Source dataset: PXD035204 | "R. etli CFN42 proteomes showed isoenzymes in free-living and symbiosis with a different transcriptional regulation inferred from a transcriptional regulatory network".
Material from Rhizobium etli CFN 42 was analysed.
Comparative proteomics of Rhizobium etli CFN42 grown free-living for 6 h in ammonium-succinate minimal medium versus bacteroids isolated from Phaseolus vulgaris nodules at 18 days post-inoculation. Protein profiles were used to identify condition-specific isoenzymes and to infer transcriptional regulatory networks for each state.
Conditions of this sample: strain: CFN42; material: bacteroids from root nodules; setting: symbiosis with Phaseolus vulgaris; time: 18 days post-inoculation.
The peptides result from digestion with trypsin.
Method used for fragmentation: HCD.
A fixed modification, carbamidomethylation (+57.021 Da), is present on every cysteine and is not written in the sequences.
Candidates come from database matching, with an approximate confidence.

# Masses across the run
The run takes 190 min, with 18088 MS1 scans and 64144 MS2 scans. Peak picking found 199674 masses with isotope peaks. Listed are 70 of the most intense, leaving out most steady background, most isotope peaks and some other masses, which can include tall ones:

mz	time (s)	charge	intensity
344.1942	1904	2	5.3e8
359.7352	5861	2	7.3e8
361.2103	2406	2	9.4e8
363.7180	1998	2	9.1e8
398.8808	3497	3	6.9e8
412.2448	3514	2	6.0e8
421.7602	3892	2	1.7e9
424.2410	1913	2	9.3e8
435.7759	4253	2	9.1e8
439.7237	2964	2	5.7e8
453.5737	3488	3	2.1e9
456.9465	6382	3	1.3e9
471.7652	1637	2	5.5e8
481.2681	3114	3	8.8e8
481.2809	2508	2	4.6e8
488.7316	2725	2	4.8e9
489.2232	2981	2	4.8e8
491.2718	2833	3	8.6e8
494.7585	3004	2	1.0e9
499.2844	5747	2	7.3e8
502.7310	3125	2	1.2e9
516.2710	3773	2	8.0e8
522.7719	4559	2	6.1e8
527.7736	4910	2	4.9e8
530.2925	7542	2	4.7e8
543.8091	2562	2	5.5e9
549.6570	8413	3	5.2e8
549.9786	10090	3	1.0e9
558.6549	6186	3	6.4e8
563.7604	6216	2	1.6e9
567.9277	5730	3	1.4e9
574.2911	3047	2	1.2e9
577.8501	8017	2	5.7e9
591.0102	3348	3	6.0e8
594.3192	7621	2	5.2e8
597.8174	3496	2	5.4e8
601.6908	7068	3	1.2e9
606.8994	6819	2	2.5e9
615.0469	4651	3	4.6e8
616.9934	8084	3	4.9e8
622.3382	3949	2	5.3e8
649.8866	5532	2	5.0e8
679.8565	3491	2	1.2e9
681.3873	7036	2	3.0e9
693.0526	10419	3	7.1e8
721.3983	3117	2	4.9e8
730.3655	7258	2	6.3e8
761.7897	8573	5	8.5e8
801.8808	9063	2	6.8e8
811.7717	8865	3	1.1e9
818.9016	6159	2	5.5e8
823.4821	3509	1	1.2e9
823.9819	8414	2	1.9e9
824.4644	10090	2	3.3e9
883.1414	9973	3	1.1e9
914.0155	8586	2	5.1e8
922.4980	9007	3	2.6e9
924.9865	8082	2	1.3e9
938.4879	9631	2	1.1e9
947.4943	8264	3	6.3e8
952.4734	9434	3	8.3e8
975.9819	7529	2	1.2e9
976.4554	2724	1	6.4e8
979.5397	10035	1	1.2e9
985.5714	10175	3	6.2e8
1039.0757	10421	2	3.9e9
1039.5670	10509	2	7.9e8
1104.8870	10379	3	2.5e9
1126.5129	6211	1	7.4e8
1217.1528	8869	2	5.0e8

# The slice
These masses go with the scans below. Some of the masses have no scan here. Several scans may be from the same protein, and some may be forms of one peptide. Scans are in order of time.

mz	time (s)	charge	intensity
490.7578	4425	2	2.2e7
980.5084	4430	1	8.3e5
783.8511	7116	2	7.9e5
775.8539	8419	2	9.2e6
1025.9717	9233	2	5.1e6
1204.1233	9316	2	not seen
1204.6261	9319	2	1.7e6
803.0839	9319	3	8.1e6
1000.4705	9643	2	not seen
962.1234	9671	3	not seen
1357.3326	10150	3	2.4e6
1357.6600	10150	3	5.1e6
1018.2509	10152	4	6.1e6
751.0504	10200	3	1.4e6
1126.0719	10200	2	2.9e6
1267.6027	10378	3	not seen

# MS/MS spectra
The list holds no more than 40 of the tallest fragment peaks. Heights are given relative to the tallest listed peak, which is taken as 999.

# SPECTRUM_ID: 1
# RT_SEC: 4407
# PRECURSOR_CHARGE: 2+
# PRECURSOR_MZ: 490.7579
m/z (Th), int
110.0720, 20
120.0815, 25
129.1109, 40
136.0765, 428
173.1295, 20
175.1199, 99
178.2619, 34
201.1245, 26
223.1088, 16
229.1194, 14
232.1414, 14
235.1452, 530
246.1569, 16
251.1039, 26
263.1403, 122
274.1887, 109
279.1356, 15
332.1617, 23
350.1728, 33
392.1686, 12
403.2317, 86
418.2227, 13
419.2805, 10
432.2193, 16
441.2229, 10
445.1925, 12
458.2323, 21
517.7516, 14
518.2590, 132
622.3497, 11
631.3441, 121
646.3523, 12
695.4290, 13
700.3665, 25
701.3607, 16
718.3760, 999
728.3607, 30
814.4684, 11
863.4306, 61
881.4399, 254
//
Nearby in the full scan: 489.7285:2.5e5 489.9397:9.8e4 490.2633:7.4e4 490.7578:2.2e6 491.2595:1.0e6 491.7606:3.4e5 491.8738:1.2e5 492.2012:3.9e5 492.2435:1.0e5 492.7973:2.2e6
Suggested sequence: VYSLDEVR - 99%
Assignments:
  136.08 immonium Y
  173.13 SL-CO internal
  175.12 y1
  201.12 SL internal
  223.11 YS-CO internal
  229.12 LD internal
  235.15 a2
  251.10 YS internal
  263.14 b2
  274.19 y2
  332.16 b3-H2O
  350.17 b3
  403.23 y3
  432.22 y7-H2O^2+
  441.22 y7^2+
  445.19 SLDE internal
  518.26 y4
  631.34 y5
  700.37 y6-H2O
  718.38 y6
  863.43 y7-H2O
  881.44 y7

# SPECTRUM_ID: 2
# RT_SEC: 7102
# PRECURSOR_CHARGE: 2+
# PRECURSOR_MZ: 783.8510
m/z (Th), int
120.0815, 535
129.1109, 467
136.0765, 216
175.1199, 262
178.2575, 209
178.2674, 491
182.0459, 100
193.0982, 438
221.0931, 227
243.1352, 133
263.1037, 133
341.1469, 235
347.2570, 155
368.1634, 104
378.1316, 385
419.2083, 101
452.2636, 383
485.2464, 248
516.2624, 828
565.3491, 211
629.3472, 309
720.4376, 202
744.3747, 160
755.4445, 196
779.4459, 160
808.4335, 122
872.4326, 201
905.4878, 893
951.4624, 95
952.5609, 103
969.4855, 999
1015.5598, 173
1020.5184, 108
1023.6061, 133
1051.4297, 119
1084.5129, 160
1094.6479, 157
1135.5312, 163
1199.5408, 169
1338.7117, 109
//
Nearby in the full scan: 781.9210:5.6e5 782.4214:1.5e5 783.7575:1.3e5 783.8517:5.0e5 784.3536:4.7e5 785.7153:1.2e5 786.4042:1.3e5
Suggested sequence: GYFDDPGADLPPM[Oxidation]R - 99%
Assignments:
  120.08 immonium F
  136.08 immonium Y
  175.12 y1
  193.10 a2
  221.09 b2
  263.10 FD internal
  341.15 DPGA internal
  368.16 b3
  378.13 FDD internal
  419.21 y3
  452.26 y4-CH4SO
  485.25 y9^2+
  516.26 y4
  565.35 y5-CH4SO
  629.35 y5
  744.37 y6
  808.43 y8-CH4SO
  872.43 y8
  905.49 y9-CH4SO
  969.49 y9
  1020.52 y10-CH4SO
  1084.51 y10
  1199.54 y11

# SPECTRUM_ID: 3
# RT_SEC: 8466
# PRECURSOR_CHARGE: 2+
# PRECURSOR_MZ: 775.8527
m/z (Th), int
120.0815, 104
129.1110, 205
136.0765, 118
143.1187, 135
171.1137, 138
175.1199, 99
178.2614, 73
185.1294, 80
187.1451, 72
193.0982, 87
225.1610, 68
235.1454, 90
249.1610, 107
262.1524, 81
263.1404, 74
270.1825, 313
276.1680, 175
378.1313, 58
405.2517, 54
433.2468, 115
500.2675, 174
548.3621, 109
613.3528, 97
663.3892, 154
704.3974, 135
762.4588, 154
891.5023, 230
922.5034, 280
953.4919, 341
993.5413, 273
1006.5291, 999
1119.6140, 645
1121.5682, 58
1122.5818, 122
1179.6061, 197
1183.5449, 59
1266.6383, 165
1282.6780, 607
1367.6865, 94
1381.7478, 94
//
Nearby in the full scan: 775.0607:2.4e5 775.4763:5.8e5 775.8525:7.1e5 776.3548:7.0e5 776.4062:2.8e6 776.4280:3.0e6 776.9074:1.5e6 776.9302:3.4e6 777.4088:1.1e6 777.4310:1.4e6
Relative to scan 2, this peptide measures about 16.00 Da lighter. Shared peaks include scan 2's y1. Shifted by that mass: scan 2's y4 to 500.27, y5 to 613.35, y9 to 953.49, y11 to 1183.54.
Suggested sequence: GYFDDPGADLPPMR - 90%
Assignments:
  120.08 immonium F
  136.08 immonium Y
  175.12 y1
  193.10 a2
  500.27 y4
  613.35 y5
  953.49 y9
  1183.54 y11
Further peaks fit a co-eluting peptide: LATSGEAFASLIDTR, 2+, precursor 776.41. Ions: b2 185.13, y2 276.17, y6 704.40, y8 922.50, y9 993.54, y10 1122.58, y11 1179.61, y12 1266.64, y13 1367.69

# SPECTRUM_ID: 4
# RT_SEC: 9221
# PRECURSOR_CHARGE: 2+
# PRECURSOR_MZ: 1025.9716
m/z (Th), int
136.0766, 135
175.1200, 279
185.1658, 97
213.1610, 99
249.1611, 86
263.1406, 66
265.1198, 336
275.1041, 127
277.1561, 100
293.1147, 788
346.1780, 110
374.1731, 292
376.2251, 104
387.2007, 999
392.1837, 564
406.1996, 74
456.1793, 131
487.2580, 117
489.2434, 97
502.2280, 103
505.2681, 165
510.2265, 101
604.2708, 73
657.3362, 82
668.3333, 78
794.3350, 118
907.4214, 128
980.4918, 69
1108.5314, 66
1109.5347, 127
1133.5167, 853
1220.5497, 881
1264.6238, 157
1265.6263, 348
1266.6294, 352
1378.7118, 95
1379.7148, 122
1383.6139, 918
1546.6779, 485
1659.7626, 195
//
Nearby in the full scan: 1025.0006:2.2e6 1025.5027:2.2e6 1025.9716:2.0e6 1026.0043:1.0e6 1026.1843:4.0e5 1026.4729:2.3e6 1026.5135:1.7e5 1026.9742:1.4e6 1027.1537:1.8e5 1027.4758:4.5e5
Suggested sequence: EYVLYYSPELYEDPDR - 99%
Assignments:
  136.08 immonium Y
  175.12 y1
  185.17 VL-CO internal
  213.16 VL internal
  249.16 LY-CO internal
  263.14 YV internal
  265.12 a2
  275.10 b2-H2O
  277.16 LY internal
  293.11 b2
  374.17 b3-H2O
  376.23 YVL internal
  387.20 y3
  392.18 b3
  406.20 ELY internal
  487.26 b4-H2O
  502.23 y4
  505.27 b4
  510.23 y8-NH3^2+
  668.33 b5
  794.34 y6
  907.42 y7
  1133.52 y9
  1220.55 y10
  1383.61 y11
  1546.68 y12
  1659.76 y13
Further peaks fit a co-eluting peptide: DLNNNTIGVEYLVDQGER, 2+, precursor 1025.00. Ions: y4 489.24, y5 604.27, y9 1108.53, y11 1264.62

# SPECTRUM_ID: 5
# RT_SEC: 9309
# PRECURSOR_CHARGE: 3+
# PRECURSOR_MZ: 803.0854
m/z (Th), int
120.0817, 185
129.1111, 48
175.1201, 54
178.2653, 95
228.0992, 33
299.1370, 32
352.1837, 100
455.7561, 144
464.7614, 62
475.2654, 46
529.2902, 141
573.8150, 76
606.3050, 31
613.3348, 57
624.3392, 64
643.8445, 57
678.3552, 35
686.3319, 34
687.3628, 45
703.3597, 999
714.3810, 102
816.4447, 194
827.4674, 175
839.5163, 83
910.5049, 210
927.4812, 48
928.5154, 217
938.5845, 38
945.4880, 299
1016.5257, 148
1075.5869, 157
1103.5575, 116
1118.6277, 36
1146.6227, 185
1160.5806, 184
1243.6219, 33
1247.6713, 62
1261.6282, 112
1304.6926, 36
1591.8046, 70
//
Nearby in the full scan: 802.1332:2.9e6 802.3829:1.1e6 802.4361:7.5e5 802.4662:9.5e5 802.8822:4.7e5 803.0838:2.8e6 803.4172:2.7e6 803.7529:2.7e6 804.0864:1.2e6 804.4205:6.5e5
Suggested sequence: RIDLDTITFATGSAEIPMTQAR - 99%
Assignments:
  120.08 immonium F
  175.12 y1
  352.18 y6^2+
  455.76 b8-H2O^2+
  464.76 b8^2+
  475.27 y4
  529.29 b9-H2O^2+
  573.82 b10^2+
  606.31 y5
  613.33 b5
  624.34 b11^2+
  643.84 b12-H2O^2+
  686.33 y6-NH3
  687.36 b13-H2O^2+
  703.36 y6
  714.38 b6
  816.44 y7
  827.47 b7
  910.50 b8-H2O
  927.48 y8-H2O
  928.52 b8
  945.49 y8
  1016.53 y9
  1075.59 b9
  1103.56 y10
  1118.63 a10
  1146.62 b10
  1160.58 y11
  1243.62 y12-H2O
  1247.67 b11
  1261.63 y12
  1304.69 b12
  1591.80 b15

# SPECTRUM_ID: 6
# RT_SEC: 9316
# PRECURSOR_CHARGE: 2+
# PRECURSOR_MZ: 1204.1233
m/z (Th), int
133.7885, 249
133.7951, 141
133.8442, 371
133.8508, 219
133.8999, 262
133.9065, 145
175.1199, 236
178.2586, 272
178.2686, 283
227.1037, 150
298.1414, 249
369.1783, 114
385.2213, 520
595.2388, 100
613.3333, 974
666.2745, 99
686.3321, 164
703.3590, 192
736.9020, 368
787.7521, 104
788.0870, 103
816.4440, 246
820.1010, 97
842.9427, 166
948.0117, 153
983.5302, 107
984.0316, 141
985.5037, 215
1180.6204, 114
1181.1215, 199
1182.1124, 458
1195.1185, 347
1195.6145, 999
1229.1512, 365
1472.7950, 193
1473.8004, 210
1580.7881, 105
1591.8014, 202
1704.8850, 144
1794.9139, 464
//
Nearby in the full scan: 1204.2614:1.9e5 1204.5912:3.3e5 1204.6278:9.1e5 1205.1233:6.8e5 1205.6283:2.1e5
The same neutral mass as scan 5, in a different charge state and at about the same time. Recurring here: scan 5's b5, b15, y1, y6 and y7.
Suggested sequence: RIDLDTITFATGSAEIPMTQAR - 90%
Assignments:
  175.12 y1
  385.22 b3
  613.33 b5
  686.33 y6-NH3
  703.36 y6
  816.44 y7
  1195.12 precursor-H2O^2+
  1195.61 precursor-NH3^2+
  1580.79 y15
  1591.80 b15
  1704.89 b16
  1794.91 y17

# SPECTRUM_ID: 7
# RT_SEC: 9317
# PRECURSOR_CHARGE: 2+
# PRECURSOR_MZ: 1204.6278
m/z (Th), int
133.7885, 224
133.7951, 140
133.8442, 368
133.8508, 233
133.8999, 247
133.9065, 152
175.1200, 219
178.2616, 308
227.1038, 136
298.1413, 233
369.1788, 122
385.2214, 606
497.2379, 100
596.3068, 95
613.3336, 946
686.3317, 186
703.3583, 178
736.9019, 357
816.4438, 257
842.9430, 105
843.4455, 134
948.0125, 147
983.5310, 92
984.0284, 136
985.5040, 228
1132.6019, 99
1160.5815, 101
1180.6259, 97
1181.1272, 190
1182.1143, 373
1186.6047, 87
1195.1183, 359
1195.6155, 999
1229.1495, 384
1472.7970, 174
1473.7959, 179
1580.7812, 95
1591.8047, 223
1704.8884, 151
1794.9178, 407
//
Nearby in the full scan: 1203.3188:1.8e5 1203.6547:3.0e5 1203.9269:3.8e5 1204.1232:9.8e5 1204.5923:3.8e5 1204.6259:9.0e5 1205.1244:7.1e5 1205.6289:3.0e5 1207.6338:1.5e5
Suggested sequence: RIDLDTITFATGSAEIPMTQAR selected as M+1 - 90%
Assignments:
  175.12 y1
  385.22 b3
  596.31 b5-NH3
  613.33 b5
  686.33 y6-NH3
  703.36 y6
  816.44 y7
  1160.58 y11
  1195.12 precursor-H2O^2+
  1195.62 precursor-NH3^2+
  1580.78 y15
  1591.80 b15
  1704.89 b16
  1794.92 y17

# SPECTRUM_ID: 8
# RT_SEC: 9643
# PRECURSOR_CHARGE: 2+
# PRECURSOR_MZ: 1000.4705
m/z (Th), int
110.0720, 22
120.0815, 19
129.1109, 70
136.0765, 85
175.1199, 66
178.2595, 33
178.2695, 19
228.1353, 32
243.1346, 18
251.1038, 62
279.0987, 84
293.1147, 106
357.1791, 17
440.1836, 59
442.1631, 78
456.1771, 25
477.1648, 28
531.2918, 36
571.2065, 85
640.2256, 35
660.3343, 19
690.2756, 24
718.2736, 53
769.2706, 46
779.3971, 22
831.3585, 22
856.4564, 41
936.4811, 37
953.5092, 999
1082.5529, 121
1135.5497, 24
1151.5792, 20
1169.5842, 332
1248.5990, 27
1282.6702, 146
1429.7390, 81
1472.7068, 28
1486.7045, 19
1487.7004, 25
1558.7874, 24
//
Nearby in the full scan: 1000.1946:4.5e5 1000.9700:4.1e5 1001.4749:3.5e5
Suggested sequence: DYYEFLSEPPVEQVER - 99%
Assignments:
  120.08 immonium F
  136.08 immonium Y
  175.12 y1
  228.14 QV internal
  251.10 a2
  279.10 b2
  293.11 YE internal
  357.18 VEQ internal
  440.18 YEF internal
  442.16 b3
  456.18 YYE internal
  531.29 y4
  571.21 b4
  660.33 y5
  690.28 a5
  718.27 b5
  831.36 b6
  856.46 y7
  936.48 y8-NH3
  953.51 y8
  1082.55 y9
  1151.58 y10-H2O
  1169.58 y10
  1282.67 y11
  1429.74 y12
  1558.79 y13

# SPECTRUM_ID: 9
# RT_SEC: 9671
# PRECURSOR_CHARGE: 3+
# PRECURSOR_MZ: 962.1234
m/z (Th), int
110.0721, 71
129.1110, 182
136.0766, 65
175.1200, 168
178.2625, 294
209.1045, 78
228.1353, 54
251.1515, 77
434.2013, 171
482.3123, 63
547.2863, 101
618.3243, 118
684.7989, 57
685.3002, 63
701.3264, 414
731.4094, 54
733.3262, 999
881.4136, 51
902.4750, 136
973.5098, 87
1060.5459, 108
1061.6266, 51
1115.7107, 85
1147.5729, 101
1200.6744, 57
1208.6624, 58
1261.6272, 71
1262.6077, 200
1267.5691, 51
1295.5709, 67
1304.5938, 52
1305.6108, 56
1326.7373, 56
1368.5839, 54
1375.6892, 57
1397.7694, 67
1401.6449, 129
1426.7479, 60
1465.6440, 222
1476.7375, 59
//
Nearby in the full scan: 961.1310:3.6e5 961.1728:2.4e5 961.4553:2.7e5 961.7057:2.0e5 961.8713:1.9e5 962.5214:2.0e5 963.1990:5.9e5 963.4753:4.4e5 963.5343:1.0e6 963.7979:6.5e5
Suggested sequence: AESVANVLSDVYGIPPENM[Oxidation]ATQGYGER selected as M+1 - 60%
Assignments:
  136.08 immonium Y
  175.12 y1
  684.80 y12^2+
  685.30 y12^2+ isotope
  701.33 y13-CH4SO^2+
  733.33 y13^2+
  881.41 y8
  1304.59 y12-CH4SO
  1368.58 y12
  1401.64 y13-CH4SO
  1465.64 y13

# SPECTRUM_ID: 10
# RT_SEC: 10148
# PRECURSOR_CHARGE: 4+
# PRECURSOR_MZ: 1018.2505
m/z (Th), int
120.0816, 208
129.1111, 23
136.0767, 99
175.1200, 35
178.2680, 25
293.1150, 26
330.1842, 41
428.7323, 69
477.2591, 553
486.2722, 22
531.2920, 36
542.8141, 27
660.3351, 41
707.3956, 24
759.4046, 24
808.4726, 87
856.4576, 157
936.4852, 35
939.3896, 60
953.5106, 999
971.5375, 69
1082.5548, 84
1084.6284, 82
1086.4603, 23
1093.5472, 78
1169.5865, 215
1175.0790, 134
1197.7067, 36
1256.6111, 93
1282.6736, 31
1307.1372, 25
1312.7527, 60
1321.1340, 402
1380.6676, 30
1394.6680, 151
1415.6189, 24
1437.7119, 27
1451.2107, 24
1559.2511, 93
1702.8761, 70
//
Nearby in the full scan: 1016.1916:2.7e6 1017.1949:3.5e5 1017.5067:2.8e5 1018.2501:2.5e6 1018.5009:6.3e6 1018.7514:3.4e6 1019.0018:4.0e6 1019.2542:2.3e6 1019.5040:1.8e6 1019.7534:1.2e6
Relative to scan 8, this peptide measures about 2070.05 Da heavier. The peaks in common include that scan's y1, y4, y5, y7, y8, y9, y10 and y11.
Suggested sequence: LRVPLNDYIIDTSSDPDRDYYEFLSEPPVEQVER - 99%
Assignments:
  120.08 immonium F
  136.08 immonium Y
  175.12 y1
  293.12 YE internal
  428.73 y7^2+
  477.26 y8^2+
  486.27 b8^2+
  531.29 y4
  542.81 b9^2+
  660.34 y5
  707.40 b12^2+
  759.40 y6
  808.47 b7
  856.46 y7
  936.49 y8-NH3
  953.51 y8
  971.54 b8
  1082.55 y9
  1084.63 b9
  1093.55 b19^2+
  1169.59 y10
  1175.08 b20^2+
  1197.71 b10
  1256.61 b21^2+
  1282.67 y11
  1321.13 b22^2+
  1394.67 b23^2+
  1451.21 b24^2+
  1559.25 b26^2+
  1702.88 b15

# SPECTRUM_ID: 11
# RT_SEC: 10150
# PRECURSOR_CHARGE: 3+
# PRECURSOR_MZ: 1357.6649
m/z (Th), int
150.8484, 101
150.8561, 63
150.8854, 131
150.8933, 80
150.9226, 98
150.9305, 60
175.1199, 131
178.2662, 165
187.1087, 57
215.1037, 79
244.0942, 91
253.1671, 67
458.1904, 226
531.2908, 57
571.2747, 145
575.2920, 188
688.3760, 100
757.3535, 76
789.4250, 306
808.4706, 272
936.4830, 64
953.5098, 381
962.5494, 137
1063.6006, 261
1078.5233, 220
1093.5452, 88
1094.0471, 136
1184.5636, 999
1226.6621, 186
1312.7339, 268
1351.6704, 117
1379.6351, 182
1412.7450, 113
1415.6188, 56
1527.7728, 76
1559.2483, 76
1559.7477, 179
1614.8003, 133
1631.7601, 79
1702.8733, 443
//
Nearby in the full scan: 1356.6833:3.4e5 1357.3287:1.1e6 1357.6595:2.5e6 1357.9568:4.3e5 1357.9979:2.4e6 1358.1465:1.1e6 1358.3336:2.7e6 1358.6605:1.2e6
Suggested sequence: LRVPLNDYIIDTSSDPDRDYYEFLSEPPVEQVER selected as M+1 - 60%
Assignments:
  175.12 y1
  253.17 b2-NH3
  531.29 y4
  808.47 b7
  936.48 y8-NH3
  953.51 y8
  1078.52 y17^2+
  1093.55 b19^2+
  1094.05 b19^2+ isotope
  1184.56 y19^2+
  1312.73 b11
  1351.67 precursor-NH3^3+
  1379.64 y23^2+
  1559.25 b26^2+
  1559.75 b26^2+ isotope
  1631.76 y27^2+
  1702.87 b15

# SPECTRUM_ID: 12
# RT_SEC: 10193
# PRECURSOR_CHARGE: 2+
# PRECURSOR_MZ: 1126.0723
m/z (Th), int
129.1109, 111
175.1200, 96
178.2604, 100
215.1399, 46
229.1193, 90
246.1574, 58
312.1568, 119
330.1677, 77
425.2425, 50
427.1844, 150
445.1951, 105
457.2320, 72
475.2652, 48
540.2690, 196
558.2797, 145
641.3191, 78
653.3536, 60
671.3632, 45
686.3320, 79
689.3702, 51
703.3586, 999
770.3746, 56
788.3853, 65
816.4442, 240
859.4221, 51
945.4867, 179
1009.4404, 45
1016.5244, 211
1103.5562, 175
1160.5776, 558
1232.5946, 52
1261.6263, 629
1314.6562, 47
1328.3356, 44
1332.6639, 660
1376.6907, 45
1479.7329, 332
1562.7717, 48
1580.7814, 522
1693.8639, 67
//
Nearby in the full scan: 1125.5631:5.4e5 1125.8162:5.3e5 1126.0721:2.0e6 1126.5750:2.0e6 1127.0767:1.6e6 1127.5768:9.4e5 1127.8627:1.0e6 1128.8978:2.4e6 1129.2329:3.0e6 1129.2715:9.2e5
Relative to scan 6, the neutral mass is about 156.10 Da lighter. The peaks in common include that scan's y1, y6, y7 and y15. Moved by the same mass: that scan's b3 to 229.12 (b2 here), b5 to 457.23 (b4 here).
Suggested sequence: IDLDTITFATGSAEIPMTQAR - 99%
Assignments:
  175.12 y1
  215.14 TI internal
  229.12 b2
  246.16 y2
  312.16 LDT-H2O internal
  330.17 LDT internal
  445.20 DLDT internal
  457.23 b4
  475.27 y4
  540.27 b5-H2O
  558.28 b5
  653.35 b6-H2O
  671.36 b6
  686.33 y6-NH3
  703.36 y6
  816.44 y7
  945.49 y8
  1016.52 y9
  1103.56 y10
  1160.58 y11
  1261.63 y12
  1314.66 y13-H2O
  1332.66 y13
  1479.73 y14
  1562.77 y15-H2O
  1580.78 y15
  1693.86 y16

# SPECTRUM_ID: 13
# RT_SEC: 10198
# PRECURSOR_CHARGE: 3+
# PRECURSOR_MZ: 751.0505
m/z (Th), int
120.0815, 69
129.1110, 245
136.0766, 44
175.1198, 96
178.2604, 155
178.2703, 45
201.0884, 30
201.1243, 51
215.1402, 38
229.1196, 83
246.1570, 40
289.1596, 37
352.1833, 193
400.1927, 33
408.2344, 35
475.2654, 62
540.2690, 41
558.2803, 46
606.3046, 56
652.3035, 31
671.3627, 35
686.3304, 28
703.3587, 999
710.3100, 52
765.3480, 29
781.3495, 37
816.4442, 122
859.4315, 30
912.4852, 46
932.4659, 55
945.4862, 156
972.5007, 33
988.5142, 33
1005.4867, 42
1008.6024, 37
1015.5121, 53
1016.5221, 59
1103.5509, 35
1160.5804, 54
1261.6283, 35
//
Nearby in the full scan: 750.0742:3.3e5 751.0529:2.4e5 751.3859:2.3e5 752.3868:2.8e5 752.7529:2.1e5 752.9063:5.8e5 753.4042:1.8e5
Same neutral mass as scan 12, at another charge and at about the same time. The peaks in common include that scan's y4, y6, y7, y8, y9, y10, y11 and y12.
Suggested sequence: IDLDTITFATGSAEIPMTQAR - 99%
Assignments:
  120.08 immonium F
  175.12 y1
  201.09 AE internal
  201.12 a2
  215.14 TI internal
  229.12 b2
  246.16 y2
  352.18 y6^2+
  475.27 y4
  540.27 b5-H2O
  558.28 b5
  606.30 y5
  671.36 b6
  686.33 y6-NH3
  703.36 y6
  816.44 y7
  945.49 y8
  972.50 b9-H2O
  1016.52 y9
  1103.55 y10
  1160.58 y11
  1261.63 y12

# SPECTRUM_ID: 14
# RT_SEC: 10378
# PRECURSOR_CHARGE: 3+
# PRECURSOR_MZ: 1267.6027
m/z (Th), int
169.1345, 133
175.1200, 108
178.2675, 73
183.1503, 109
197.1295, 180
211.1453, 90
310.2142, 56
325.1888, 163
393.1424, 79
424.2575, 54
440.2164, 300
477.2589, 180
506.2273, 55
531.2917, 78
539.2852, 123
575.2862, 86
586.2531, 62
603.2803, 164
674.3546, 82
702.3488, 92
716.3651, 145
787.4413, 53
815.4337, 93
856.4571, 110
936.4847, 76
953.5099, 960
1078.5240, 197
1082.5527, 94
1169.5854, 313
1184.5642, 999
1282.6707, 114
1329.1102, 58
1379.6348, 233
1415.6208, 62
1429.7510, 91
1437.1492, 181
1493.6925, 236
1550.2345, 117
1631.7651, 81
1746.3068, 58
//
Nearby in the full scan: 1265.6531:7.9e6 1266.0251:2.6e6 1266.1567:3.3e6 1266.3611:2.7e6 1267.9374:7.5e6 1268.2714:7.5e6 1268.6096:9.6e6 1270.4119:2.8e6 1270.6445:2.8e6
Compared with scan 10, this peptide measures about 269.19 Da lighter. Recurring here: that scan's y1, y4, y7, y8, y8^2+, y9, y10 and y11. Shifted by that mass: scan 10's b7 to 539.29 (b5 here), b8 to 702.35 (b6 here), b9 to 815.43 (b7 here).
Suggested sequence: VPLNDYIIDTSSDPDRDYYEFLSEPPVEQVER - 99%
Assignments:
  169.13 a2
  175.12 y1
  183.15 PL-CO internal
  197.13 b2
  211.15 PL internal
  310.21 b3
  325.19 PLN internal
  393.14 NDY internal
  424.26 b4
  440.22 PLND internal
  477.26 y8^2+
  506.23 LNDY internal
  531.29 y4
  539.29 b5
  603.28 PLNDY internal
  674.35 a6
  702.35 b6
  716.37 PLNDYI internal
  787.44 a7
  815.43 b7
  856.46 y7
  936.48 y8-NH3
  953.51 y8
  1078.52 y17^2+
  1082.55 y9
  1169.59 y10
  1184.56 y19^2+
  1282.67 y11
  1329.11 y22^2+
  1379.63 y23^2+
  1429.75 y12
  1437.15 y24^2+
  1493.69 y25^2+
  1550.23 y26^2+
  1631.77 y27^2+
  1746.31 y29^2+

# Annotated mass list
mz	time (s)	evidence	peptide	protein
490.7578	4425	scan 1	VYSLDEVR	Outer membrane protein, OmpA family (Q2K7J1)
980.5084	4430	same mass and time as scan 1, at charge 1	VYSLDEVR	Outer membrane protein, OmpA family (Q2K7J1)
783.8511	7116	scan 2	GYFDDPGADLPPM[Oxidation]R	Outer membrane protein, OmpA family (Q2K7J1)
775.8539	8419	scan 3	GYFDDPGADLPPMR	Outer membrane protein, OmpA family (Q2K7J1)
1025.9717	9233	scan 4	EYVLYYSPELYEDPDR	Outer membrane protein, OmpA family (Q2K7J1)
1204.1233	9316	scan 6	RIDLDTITFATGSAEIPMTQAR	Outer membrane protein, OmpA family (Q2K7J1)
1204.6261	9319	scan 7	RIDLDTITFATGSAEIPMTQAR selected as M+1	Outer membrane protein, OmpA family (Q2K7J1)
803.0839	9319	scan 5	RIDLDTITFATGSAEIPMTQAR	Outer membrane protein, OmpA family (Q2K7J1)
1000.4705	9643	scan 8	DYYEFLSEPPVEQVER	Outer membrane protein, OmpA family (Q2K7J1)
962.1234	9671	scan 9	AESVANVLSDVYGIPPENM[Oxidation]ATQGYGER selected as M+1 (uncertain)	Outer membrane protein, OmpA family (Q2K7J1), if the peptide is right
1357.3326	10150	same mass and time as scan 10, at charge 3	LRVPLNDYIIDTSSDPDRDYYEFLSEPPVEQVER	Outer membrane protein, OmpA family (Q2K7J1)
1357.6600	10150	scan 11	LRVPLNDYIIDTSSDPDRDYYEFLSEPPVEQVER selected as M+1 (uncertain)	Outer membrane protein, OmpA family (Q2K7J1), if the peptide is right
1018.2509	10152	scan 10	LRVPLNDYIIDTSSDPDRDYYEFLSEPPVEQVER	Outer membrane protein, OmpA family (Q2K7J1)
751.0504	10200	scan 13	IDLDTITFATGSAEIPMTQAR	Outer membrane protein, OmpA family (Q2K7J1)
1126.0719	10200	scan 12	IDLDTITFATGSAEIPMTQAR	Outer membrane protein, OmpA family (Q2K7J1)
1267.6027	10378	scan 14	VPLNDYIIDTSSDPDRDYYEFLSEPPVEQVER	Outer membrane protein, OmpA family (Q2K7J1)

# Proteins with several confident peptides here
- Scans 1, 2, 3, 4, 5, 6, 7, 8, 10, 12, 13 and 14: 8 peptides of Outer membrane protein, OmpA family (RHE_CH02417, Q2K7J1). These scans cover residues 533-604 and 615-636 of its 738 residues. Scans 9 and 11 may belong here too.